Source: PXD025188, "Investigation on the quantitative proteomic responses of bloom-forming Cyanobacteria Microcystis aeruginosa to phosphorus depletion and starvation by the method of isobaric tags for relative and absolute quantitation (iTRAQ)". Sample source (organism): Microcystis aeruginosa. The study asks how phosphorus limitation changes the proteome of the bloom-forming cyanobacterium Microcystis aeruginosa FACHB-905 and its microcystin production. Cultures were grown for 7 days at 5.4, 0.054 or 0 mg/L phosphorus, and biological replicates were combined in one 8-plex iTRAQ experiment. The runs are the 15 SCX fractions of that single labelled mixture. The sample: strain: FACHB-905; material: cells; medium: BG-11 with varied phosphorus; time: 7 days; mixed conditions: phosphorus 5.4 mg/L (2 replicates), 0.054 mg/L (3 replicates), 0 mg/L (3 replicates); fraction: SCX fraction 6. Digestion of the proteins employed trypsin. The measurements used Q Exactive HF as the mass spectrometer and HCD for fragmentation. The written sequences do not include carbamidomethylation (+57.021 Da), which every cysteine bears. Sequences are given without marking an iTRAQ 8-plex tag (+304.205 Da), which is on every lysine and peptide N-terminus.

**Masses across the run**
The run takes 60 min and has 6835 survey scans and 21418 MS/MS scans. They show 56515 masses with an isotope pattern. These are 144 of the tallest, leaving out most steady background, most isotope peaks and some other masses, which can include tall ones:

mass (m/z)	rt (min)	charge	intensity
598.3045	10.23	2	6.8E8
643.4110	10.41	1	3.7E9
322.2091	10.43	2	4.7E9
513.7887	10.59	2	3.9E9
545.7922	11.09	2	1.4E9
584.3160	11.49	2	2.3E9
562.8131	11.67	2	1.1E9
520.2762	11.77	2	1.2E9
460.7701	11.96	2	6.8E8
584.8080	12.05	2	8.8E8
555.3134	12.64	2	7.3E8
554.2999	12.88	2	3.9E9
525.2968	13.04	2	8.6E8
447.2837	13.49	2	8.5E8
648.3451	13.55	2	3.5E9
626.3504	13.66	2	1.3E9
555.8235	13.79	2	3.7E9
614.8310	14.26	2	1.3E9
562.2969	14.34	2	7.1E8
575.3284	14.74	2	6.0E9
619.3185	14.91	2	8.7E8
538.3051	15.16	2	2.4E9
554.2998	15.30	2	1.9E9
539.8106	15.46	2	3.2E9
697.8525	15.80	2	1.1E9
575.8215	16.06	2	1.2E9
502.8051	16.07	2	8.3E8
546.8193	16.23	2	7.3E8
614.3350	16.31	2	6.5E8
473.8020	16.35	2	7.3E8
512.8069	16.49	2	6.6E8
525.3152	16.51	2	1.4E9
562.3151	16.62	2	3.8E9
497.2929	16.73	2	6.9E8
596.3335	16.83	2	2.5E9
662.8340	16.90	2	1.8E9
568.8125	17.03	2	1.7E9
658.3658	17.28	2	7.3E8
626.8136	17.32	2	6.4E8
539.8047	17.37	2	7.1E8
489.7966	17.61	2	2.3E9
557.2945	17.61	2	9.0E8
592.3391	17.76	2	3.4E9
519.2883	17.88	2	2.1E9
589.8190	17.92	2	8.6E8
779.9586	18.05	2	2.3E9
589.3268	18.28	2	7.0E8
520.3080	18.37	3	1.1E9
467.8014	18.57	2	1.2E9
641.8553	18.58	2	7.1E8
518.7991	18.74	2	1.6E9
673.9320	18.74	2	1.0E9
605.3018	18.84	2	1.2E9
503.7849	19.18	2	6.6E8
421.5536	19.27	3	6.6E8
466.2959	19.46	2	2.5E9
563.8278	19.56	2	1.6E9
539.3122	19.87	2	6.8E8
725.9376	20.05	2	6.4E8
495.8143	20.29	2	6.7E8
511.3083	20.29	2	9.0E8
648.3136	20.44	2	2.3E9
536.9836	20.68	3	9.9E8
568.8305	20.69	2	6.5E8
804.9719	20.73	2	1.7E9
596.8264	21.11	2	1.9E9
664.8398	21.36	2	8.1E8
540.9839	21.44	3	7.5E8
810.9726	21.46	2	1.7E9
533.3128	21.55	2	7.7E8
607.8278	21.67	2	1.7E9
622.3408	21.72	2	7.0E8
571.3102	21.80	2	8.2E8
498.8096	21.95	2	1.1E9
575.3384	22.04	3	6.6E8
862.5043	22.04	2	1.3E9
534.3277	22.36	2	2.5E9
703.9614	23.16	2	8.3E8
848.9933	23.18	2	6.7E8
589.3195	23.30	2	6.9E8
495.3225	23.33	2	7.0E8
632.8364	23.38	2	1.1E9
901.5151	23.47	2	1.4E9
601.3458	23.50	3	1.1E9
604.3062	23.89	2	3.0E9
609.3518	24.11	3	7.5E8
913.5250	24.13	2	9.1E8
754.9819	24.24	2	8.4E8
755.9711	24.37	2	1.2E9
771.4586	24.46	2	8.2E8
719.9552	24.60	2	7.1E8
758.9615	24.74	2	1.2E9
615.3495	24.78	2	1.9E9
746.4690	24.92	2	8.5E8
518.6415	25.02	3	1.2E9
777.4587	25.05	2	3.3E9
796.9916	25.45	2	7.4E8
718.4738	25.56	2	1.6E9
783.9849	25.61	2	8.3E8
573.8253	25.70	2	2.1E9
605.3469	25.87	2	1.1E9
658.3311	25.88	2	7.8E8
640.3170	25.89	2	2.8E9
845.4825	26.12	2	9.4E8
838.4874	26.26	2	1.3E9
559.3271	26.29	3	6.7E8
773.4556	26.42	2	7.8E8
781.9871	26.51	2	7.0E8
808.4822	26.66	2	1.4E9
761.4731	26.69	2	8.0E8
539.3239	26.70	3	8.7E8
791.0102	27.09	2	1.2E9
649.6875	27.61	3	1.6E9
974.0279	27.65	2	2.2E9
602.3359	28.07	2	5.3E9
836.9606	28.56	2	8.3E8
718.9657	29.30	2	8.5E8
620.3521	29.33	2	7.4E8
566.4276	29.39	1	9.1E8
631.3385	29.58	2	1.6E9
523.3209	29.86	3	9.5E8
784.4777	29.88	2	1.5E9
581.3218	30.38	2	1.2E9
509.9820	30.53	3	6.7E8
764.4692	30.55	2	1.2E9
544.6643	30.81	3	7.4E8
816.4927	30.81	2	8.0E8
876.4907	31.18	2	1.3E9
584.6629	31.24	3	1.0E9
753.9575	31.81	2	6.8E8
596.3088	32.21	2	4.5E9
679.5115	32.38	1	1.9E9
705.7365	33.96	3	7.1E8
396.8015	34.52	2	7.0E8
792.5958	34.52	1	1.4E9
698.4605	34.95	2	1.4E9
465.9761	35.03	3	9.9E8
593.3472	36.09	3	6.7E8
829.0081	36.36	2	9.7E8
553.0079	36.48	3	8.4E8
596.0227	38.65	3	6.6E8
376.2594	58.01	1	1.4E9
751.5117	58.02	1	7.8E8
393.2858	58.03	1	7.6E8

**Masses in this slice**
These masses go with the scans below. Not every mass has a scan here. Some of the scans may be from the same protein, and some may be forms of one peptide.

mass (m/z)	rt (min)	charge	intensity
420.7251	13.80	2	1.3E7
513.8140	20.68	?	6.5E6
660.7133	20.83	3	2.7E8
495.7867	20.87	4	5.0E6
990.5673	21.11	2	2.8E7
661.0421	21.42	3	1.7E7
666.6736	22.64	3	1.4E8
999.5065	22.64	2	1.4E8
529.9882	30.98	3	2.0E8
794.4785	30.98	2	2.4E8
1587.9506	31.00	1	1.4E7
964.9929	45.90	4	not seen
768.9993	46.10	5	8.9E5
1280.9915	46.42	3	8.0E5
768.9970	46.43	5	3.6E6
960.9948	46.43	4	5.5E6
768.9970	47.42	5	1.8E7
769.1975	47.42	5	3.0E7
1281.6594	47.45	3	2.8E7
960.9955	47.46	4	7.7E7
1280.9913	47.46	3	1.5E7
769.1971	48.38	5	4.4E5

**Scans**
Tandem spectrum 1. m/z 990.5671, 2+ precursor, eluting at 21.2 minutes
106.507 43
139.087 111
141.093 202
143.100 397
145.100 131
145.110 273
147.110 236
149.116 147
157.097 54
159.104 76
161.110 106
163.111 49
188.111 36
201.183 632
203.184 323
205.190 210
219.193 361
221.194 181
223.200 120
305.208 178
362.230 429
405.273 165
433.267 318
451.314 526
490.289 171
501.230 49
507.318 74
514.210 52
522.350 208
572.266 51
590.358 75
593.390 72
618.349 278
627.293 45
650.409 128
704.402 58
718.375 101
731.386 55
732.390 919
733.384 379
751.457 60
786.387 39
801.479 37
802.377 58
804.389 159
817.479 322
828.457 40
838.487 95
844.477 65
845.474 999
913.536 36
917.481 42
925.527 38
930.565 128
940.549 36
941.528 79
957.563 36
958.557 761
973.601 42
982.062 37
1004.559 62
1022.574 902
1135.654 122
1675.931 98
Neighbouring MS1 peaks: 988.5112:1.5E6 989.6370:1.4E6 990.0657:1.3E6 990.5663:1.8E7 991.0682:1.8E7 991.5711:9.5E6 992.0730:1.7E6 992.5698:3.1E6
Ions assigned:
- 451.314: y1
- 522.350: y2
- 593.390: y3
- 650.409: y4
- 751.457: y5
- 838.487: y6
- 925.527: y7
- 1022.574: y8
- 1135.654: y9
- 362.230: b1
- 433.267: b2
- 490.289: b3
- 618.349: b4
- 732.390: b5
- 845.474: b6
- 958.557: b7
- 1004.559: y8-H2O
- 940.549: b7-H2O
- 941.528: b7-NH3
- 405.273: a2
- 817.479: a6
- 930.565: a7
- 501.230: int. PSSTGA
- 305.208: whole tag
Top candidate: GAGQNIIPSSTGAAK (almost certain, 99%)

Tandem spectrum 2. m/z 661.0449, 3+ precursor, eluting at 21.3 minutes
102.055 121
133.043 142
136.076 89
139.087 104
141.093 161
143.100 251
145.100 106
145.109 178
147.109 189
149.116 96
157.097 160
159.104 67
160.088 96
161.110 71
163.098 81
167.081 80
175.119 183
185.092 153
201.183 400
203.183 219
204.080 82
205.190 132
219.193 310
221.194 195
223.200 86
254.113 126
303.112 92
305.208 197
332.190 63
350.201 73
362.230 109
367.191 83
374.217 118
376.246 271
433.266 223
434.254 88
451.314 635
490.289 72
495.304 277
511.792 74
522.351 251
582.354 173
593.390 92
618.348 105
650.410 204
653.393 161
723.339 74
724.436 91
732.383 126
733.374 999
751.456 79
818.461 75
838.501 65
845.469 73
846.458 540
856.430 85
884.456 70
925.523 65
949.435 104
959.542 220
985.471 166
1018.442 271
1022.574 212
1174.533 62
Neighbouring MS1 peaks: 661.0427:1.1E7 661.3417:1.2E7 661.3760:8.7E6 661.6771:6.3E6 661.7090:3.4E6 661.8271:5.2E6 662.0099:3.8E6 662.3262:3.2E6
Compared with scan 1, the neutral mass is about 0.99 Da heavier. The peaks in common include that scan's b4, y1, y2, y3, y4, y5, y7 and y8. Shifted by that mass: that scan's b5 to 733.374, b6 to 846.458, b7 to 959.542.
Ions assigned:
- 451.314: y1
- 522.351: y2
- 593.390: y3
- 650.410: y4
- 751.456: y5
- 925.523: y7
- 1022.574: y8
- 511.792: y8^2
- 362.230: b1
- 433.266: b2
- 490.289: b3
- 618.348: b4
- 733.374: b5
- 846.458: b6
- 959.542: b7
- 818.461: a6
- 305.208: whole tag
Top candidate: GAGQN[+0.9840]IIPSSTGAAK (almost certain, 98%)

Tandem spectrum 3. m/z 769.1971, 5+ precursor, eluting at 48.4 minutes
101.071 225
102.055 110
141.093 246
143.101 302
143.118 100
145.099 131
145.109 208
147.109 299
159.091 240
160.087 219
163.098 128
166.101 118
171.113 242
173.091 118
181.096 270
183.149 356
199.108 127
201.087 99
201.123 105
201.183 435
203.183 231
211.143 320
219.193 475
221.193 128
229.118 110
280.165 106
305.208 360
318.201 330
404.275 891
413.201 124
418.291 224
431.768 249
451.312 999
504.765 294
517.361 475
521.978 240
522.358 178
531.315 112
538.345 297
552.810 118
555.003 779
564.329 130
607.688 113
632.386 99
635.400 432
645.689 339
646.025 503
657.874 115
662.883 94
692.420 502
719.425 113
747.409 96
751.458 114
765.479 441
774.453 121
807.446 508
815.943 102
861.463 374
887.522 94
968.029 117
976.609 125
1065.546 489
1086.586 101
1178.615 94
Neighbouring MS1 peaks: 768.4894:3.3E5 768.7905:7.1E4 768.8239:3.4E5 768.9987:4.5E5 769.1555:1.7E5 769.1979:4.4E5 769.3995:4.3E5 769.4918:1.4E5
Ions assigned:
- 451.312: y1
- 538.345: y2
- 635.400: y3
- 318.201: y3^2
- 692.420: y4
- 807.446: y5
- 552.810: y8^2
- 404.275: b1
- 517.361: b2
- 632.386: b3
- 747.409: b4
- 861.463: b5
- 1065.546: b7
- 1178.615: b8
- 1086.586: y8-H2O
- 413.201: int. PTVD
- 101.071: imm. Q
- 102.055: imm. E
- 305.208: whole tag
Top candidate: VIN[+0.9840]DNFGLAEGLMTTVHSMTATQPTVDGPSK at M+1 (highly likely, 90%)

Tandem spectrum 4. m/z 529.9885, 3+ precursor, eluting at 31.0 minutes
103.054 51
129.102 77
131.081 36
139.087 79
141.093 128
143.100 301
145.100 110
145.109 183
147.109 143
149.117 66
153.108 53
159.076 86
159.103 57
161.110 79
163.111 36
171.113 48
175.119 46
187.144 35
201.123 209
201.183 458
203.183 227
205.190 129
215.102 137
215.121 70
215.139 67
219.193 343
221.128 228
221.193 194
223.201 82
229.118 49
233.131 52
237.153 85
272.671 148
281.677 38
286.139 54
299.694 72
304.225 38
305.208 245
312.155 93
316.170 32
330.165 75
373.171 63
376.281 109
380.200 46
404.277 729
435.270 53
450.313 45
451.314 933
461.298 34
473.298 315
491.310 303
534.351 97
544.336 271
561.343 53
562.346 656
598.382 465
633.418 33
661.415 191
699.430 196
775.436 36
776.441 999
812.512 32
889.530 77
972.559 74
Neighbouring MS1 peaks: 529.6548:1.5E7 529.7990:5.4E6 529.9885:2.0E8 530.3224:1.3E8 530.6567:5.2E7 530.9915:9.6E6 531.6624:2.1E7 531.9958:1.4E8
Ions assigned:
- 451.314: y1
- 598.382: y2
- 299.694: y2^2
- 699.430: y3
- 812.512: y4
- 404.277: b1
- 491.310: b2
- 562.346: b3
- 661.415: b4
- 776.441: b5
- 889.530: b6
- 473.298: b2-H2O
- 544.336: b3-H2O
- 972.559: b7-H2O
- 376.281: a1
- 534.351: a3
- 633.418: a4
- 131.081: int. SA-CO
- 159.076: int. SA
- 171.113: int. AV
- 187.144: int. LT-CO
- 201.123: int. DL-CO
- 215.102: int. VD
- 215.139: int. LT
- 229.118: int. DL
- 286.139: int. AVD
- 312.155: int. DLT-H2O
- 330.165: int. DLT
- 373.171: int. SAVD
- 305.208: whole tag
Top candidate: VSAVDLTFK (almost certain, 99%)

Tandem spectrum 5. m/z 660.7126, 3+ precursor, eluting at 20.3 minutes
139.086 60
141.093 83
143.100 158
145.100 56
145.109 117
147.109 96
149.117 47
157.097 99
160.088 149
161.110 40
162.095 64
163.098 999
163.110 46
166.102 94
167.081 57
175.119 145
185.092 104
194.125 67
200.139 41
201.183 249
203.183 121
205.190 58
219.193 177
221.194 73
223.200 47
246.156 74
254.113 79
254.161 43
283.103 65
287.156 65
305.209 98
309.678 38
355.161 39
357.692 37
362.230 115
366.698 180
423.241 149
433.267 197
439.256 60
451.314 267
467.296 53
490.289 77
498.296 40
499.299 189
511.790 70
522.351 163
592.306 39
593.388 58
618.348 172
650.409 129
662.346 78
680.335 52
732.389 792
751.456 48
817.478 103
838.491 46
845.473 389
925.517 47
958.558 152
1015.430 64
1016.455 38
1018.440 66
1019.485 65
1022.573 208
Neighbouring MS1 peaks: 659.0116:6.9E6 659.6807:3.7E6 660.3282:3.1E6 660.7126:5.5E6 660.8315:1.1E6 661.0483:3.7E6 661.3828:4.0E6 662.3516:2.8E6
The same neutral mass as scan 1, at another charge. The peaks in common include that scan's y1, y2, y3, y4, y5, y6, y7 and y8.
Ions assigned:
- 451.314: y1
- 522.351: y2
- 593.388: y3
- 650.409: y4
- 751.456: y5
- 838.491: y6
- 925.517: y7
- 1022.573: y8
- 511.790: y8^2
- 362.230: b1
- 433.267: b2
- 490.289: b3
- 618.348: b4
- 732.389: b5
- 845.473: b6
- 958.558: b7
- 817.478: a6
- 305.209: whole tag
Top candidate: GAGQNIIPSSTGAAK (almost certain, 99%)

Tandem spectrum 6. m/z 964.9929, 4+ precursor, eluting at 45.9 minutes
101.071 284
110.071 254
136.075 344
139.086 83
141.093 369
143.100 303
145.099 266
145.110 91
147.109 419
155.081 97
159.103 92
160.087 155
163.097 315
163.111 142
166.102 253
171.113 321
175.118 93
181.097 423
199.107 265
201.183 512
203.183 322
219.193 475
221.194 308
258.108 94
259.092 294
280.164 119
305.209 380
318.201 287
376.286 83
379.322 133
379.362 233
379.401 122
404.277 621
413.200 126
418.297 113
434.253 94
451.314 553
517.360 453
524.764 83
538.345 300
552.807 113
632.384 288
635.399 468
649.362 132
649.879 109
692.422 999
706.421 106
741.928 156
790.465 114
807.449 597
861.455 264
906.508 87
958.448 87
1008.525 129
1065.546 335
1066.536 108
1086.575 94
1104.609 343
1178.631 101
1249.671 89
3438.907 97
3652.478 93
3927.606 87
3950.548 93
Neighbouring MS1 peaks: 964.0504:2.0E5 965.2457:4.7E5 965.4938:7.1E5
Ions assigned:
- 451.314: y1
- 538.345: y2
- 635.399: y3
- 318.201: y3^2
- 692.422: y4
- 807.449: y5
- 906.508: y6
- 1104.609: y8
- 552.807: y8^2
- 404.277: b1
- 517.360: b2
- 632.384: b3
- 861.455: b5
- 1008.525: b6
- 1065.546: b7
- 1178.631: b8
- 1249.671: b9
- 376.286: a1
- 155.081: int. GP
- 171.113: int. GL
- 181.097: int. PT-H2O
- 199.107: int. PT
- 258.108: int. AEG
- 413.200: int. PTVD
- 101.071: imm. Q
- 110.071: imm. H
- 305.209: whole tag
Top candidate: VIN[+0.9840]DNFGLAEGLM[+15.9949]TTVHSMTATQPTVDGPSK (about even, 50%) / VIN[+0.9840]DNFGLAEGLMTTVHSM[+15.9949]TATQPTVDGPSK (about even, 45%)
The doubt is over which residue is modified.

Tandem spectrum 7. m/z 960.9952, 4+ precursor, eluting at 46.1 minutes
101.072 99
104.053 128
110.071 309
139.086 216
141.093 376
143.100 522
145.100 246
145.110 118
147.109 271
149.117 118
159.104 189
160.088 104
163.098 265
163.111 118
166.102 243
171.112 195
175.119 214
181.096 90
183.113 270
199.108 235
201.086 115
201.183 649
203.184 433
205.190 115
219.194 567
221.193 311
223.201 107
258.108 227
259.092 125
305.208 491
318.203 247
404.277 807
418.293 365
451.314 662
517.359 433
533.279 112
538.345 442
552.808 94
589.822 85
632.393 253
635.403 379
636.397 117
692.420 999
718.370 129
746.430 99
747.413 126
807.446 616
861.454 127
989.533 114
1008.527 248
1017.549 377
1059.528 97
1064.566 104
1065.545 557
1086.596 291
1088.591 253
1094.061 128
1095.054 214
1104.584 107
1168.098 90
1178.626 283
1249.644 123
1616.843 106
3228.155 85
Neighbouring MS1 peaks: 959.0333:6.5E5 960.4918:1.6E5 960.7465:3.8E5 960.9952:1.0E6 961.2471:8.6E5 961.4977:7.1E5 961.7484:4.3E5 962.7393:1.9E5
Ions assigned:
- 451.314: y1
- 538.345: y2
- 635.403: y3
- 318.203: y3^2
- 692.420: y4
- 807.446: y5
- 552.808: y8^2
- 404.277: b1
- 517.359: b2
- 632.393: b3
- 747.413: b4
- 861.454: b5
- 1008.527: b6
- 1065.545: b7
- 1178.626: b8
- 1059.528: b17^2
- 1086.596: y8-H2O
- 171.112: int. GL
- 181.096: int. PT-H2O
- 199.108: int. PT
- 201.086: int. AE
- 258.108: int. AEG
- 104.053: imm. M
- 110.071: imm. H
- 305.208: whole tag
Top candidate: VIN[+0.9840]DNFGLAEGLMTTVHSMTATQPTVDGPSK (highly likely, 95%)

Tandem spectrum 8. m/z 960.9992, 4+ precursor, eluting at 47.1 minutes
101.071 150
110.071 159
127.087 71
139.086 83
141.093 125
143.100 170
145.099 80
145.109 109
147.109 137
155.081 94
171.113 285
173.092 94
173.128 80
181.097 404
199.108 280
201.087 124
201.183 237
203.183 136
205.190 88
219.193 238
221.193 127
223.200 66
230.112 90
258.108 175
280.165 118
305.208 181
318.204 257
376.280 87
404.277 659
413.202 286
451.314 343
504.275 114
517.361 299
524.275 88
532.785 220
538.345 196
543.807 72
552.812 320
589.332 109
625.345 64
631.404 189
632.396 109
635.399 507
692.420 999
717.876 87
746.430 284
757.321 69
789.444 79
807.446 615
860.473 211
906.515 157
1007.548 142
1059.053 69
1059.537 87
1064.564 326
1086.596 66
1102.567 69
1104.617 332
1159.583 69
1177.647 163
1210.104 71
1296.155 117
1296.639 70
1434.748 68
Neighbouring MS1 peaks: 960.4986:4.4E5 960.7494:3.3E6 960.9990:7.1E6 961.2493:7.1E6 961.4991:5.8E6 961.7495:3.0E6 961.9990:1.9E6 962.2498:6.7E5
Ions assigned:
- 451.314: y1
- 538.345: y2
- 635.399: y3
- 318.204: y3^2
- 692.420: y4
- 807.446: y5
- 906.515: y6
- 1104.617: y8
- 552.812: y8^2
- 1296.639: y22^2
- 404.277: b1
- 517.361: b2
- 631.404: b3
- 746.430: b4
- 860.473: b5
- 1007.548: b6
- 1064.564: b7
- 1177.647: b8
- 1434.748: b11
- 1059.053: b17^2
- 1102.567: b18^2
- 789.444: y5-H2O
- 1086.596: y8-H2O
- 543.807: y8-H2O^2
- 1159.583: b19-NH3^2
- 1210.104: b20-NH3^2
- 376.280: a1
- 127.087: int. GP-CO
- 155.081: int. GP
- 171.113: int. GL
- 173.092: int. TA
- 181.097: int. PT-H2O
- 199.108: int. PT
- 201.087: int. AE
- 230.112: int. TQ
- 258.108: int. AEG
- 413.202: int. PTVD
- 101.071: imm. Q
- 110.071: imm. H
- 305.208: whole tag
Top candidate: VINDNFGLAEGLMTTVHSMTATQPTVDGPSK at M+1 (almost certain, 98%)

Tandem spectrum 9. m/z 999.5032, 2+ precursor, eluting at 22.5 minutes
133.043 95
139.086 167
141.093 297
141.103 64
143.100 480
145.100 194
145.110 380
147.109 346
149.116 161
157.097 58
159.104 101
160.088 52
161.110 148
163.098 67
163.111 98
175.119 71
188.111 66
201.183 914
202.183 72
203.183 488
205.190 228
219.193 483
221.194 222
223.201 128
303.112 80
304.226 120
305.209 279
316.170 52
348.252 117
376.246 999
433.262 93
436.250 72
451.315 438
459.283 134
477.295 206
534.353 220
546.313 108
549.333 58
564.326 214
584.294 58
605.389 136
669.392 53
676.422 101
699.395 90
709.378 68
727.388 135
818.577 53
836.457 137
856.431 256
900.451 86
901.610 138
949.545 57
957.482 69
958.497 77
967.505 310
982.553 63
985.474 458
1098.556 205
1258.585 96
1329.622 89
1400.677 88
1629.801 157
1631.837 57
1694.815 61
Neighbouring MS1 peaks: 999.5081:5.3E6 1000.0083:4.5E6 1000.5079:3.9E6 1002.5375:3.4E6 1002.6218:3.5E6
Ions assigned:
- 451.315: y1
- 669.392: y3
- 900.451: y5
- 376.246: b1
- 477.295: b2
- 564.326: b3
- 727.388: b4
- 856.431: b5
- 985.474: b6
- 1098.556: b7
- 1258.585: b8
- 1329.622: b9
- 534.353: y2-CH4SO
- 605.389: y3-CH4SO
- 676.422: y4-CH4SO
- 836.457: y5-CH4SO
- 949.545: y6-CH4SO
- 459.283: b2-H2O
- 546.313: b3-H2O
- 709.378: b4-H2O
- 348.252: a1
- 699.395: a4
- 957.482: a6
- 967.505: precursor-CH4SO^2
- 303.112: int. CAA
- 133.043: imm. C(cam)
- 305.209: whole tag
Top candidate: ATSYEEICAAM[+15.9949]K (almost certain, 99%)

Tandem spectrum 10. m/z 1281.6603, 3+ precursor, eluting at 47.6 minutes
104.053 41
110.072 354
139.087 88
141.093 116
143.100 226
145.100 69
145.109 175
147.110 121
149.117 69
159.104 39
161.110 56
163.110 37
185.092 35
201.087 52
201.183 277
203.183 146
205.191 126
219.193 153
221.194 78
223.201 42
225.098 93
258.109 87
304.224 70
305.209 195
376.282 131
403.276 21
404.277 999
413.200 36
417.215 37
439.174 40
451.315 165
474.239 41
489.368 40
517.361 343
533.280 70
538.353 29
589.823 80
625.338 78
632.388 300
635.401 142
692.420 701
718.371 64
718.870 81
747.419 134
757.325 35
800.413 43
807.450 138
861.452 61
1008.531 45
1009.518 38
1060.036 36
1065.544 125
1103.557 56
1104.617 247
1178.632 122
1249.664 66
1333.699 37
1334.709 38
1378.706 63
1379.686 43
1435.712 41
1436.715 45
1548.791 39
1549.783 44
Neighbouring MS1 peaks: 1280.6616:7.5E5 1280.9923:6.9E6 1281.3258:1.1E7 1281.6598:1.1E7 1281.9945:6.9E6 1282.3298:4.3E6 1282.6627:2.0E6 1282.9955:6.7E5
Ions assigned:
- 451.315: y1
- 538.353: y2
- 635.401: y3
- 692.420: y4
- 807.450: y5
- 1104.617: y8
- 1333.699: y10
- 404.277: b1
- 517.361: b2
- 632.388: b3
- 747.419: b4
- 861.452: b5
- 1008.531: b6
- 1065.544: b7
- 1178.632: b8
- 1249.664: b9
- 1378.706: b10
- 1435.712: b11
- 1548.791: b12
- 1379.686: y24-H2O^2
- 376.282: a1
- 489.368: a2
- 185.092: int. PS
- 201.087: int. AE
- 225.098: int. HS
- 258.109: int. AEG
- 413.200: int. PTVD
- 104.053: imm. M
- 110.072: imm. H
- 305.209: whole tag
- 1334.709: y10 iso1
- 1436.715: b11 iso1
- 1549.783: b12 iso1
Top candidate: VIN[+0.9840]DNFGLAEGLMTTVHSMTATQPTVDGPSK at M+2 (highly likely, 90%)

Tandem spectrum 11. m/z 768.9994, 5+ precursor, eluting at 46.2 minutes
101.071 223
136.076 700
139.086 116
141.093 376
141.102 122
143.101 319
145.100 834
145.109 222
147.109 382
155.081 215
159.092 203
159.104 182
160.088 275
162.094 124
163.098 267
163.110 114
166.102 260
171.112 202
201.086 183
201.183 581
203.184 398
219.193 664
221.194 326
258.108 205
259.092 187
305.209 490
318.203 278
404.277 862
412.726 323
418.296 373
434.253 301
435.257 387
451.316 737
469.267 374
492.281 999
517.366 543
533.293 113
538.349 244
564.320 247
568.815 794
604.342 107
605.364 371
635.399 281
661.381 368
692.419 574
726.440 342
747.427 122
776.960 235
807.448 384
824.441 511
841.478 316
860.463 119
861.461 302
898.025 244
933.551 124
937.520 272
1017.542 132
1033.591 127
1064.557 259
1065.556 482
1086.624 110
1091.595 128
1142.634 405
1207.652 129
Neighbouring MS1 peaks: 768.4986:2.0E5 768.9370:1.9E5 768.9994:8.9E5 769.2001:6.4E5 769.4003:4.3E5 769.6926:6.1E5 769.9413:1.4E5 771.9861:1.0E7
Same neutral mass as scan 7, in a different charge state and at about the same time. The peaks in common include scan 7's b5, b7, y1, y2, y3, y3^2, y4 and y5.
Ions assigned:
- 451.316: y1
- 538.349: y2
- 635.399: y3
- 318.203: y3^2
- 692.419: y4
- 807.448: y5
- 404.277: b1
- 517.366: b2
- 747.427: b4
- 861.461: b5
- 1065.556: b7
- 1086.624: y8-H2O
- 258.108: int. AEG
- 101.071: imm. Q
- 305.209: whole tag
Top candidate: VIN[+0.9840]DNFGLAEGLMTTVHSMTATQPTVDGPSK (more likely than not, 70%) / VINDN[+0.9840]FGLAEGLMTTVHSMTATQPTVDGPSK (less likely, 15%) / VINDNFGLAEGLMTTVHSMTATQPTVDGPSK at M+1 (less likely, 5%) / anything else (less likely, 10%)

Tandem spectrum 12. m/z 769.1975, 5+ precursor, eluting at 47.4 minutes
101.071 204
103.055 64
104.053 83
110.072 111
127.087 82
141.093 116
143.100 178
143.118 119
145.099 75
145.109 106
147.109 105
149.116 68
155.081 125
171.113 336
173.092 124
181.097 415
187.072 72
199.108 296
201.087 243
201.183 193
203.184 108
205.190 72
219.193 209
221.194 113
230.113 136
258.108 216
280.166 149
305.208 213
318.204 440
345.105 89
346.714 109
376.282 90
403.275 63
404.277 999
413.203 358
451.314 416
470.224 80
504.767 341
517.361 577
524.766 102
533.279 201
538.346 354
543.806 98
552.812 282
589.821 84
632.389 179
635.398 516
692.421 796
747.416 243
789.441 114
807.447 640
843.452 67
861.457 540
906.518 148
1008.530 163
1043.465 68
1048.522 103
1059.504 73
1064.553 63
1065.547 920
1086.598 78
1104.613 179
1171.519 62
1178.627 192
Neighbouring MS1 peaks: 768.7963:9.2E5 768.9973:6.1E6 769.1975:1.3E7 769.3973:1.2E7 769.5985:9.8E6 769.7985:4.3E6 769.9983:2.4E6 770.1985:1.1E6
Ions assigned:
- 451.314: y1
- 538.346: y2
- 635.398: y3
- 318.204: y3^2
- 692.421: y4
- 346.714: y4^2
- 807.447: y5
- 906.518: y6
- 1104.613: y8
- 552.812: y8^2
- 404.277: b1
- 517.361: b2
- 632.389: b3
- 747.416: b4
- 861.457: b5
- 1008.530: b6
- 1065.547: b7
- 1178.627: b8
- 789.441: y5-H2O
- 1086.598: y8-H2O
- 543.806: y8-H2O^2
- 843.452: b5-H2O
- 1048.522: b7-NH3
- 376.282: a1
- 127.087: int. GP-CO
- 143.118: int. GL-CO
- 155.081: int. GP
- 171.113: int. GL
- 173.092: int. TA
- 181.097: int. PT-H2O
- 187.072: int. EG
- 199.108: int. PT
- 201.087: int. AE
- 230.113: int. TQ
- 258.108: int. AEG
- 345.105: int. N[+0.9840]DN
- 413.203: int. PTVD
- 470.224: int. PTVDG
- 101.071: imm. Q
- 104.053: imm. M
- 110.072: imm. H
- 305.208: whole tag
Top candidate: VIN[+0.9840]DNFGLAEGLMTTVHSMTATQPTVDGPSK at M+1 (highly likely, 90%)

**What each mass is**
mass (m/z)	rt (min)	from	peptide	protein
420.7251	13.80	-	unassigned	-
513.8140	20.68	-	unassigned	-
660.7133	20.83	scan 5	GAGQNIIPSSTGAAK	Glyceraldehyde-3-phosphate dehydrogenase (B0JMM6)
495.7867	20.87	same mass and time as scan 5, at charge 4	GAGQNIIPSSTGAAK	Glyceraldehyde-3-phosphate dehydrogenase (B0JMM6)
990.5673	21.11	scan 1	GAGQNIIPSSTGAAK	Glyceraldehyde-3-phosphate dehydrogenase (B0JMM6)
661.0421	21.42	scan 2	GAGQN[+0.9840]IIPSSTGAAK	Glyceraldehyde-3-phosphate dehydrogenase (B0JMM6)
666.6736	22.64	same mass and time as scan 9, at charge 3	ATSYEEICAAM[+15.9949]K	Glyceraldehyde-3-phosphate dehydrogenase (B0JMM6)
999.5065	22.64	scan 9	ATSYEEICAAM[+15.9949]K	Glyceraldehyde-3-phosphate dehydrogenase (B0JMM6)
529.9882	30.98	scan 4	VSAVDLTFK	Glyceraldehyde-3-phosphate dehydrogenase (B0JMM6)
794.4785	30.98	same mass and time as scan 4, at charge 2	VSAVDLTFK	Glyceraldehyde-3-phosphate dehydrogenase (B0JMM6)
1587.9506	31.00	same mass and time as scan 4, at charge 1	VSAVDLTFK	Glyceraldehyde-3-phosphate dehydrogenase (B0JMM6)
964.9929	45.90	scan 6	VIN[+0.9840]DNFGLAEGLM[+15.9949]TTVHSMTATQPTVDGPSK (site uncertain)	Glyceraldehyde-3-phosphate dehydrogenase (B0JMM6)
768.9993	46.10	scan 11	VIN[+0.9840]DNFGLAEGLMTTVHSMTATQPTVDGPSK (modification uncertain)	Glyceraldehyde-3-phosphate dehydrogenase (B0JMM6)
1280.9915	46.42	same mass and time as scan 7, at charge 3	VIN[+0.9840]DNFGLAEGLMTTVHSMTATQPTVDGPSK	Glyceraldehyde-3-phosphate dehydrogenase (B0JMM6)
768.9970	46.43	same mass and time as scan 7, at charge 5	VIN[+0.9840]DNFGLAEGLMTTVHSMTATQPTVDGPSK	Glyceraldehyde-3-phosphate dehydrogenase (B0JMM6)
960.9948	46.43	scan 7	VIN[+0.9840]DNFGLAEGLMTTVHSMTATQPTVDGPSK	Glyceraldehyde-3-phosphate dehydrogenase (B0JMM6)
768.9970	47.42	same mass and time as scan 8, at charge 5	VINDNFGLAEGLMTTVHSMTATQPTVDGPSK at M+1	Glyceraldehyde-3-phosphate dehydrogenase (B0JMM6)
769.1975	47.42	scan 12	VIN[+0.9840]DNFGLAEGLMTTVHSMTATQPTVDGPSK at M+1	Glyceraldehyde-3-phosphate dehydrogenase (B0JMM6)
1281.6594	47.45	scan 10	VIN[+0.9840]DNFGLAEGLMTTVHSMTATQPTVDGPSK at M+2	Glyceraldehyde-3-phosphate dehydrogenase (B0JMM6)
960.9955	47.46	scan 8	VINDNFGLAEGLMTTVHSMTATQPTVDGPSK at M+1	Glyceraldehyde-3-phosphate dehydrogenase (B0JMM6)
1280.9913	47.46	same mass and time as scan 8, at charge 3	VINDNFGLAEGLMTTVHSMTATQPTVDGPSK at M+1	Glyceraldehyde-3-phosphate dehydrogenase (B0JMM6)
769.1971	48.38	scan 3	VIN[+0.9840]DNFGLAEGLMTTVHSMTATQPTVDGPSK at M+1	Glyceraldehyde-3-phosphate dehydrogenase (B0JMM6)

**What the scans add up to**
- Scans 1, 2, 3, 4, 5, 6, 7, 8, 9, 10, 11 and 12: 4 peptides of Glyceraldehyde-3-phosphate dehydrogenase (MAE_34890, B0JMM6). These scans cover residues 166-196, 204-218, 243-251 and 255-266 of its 344 residues.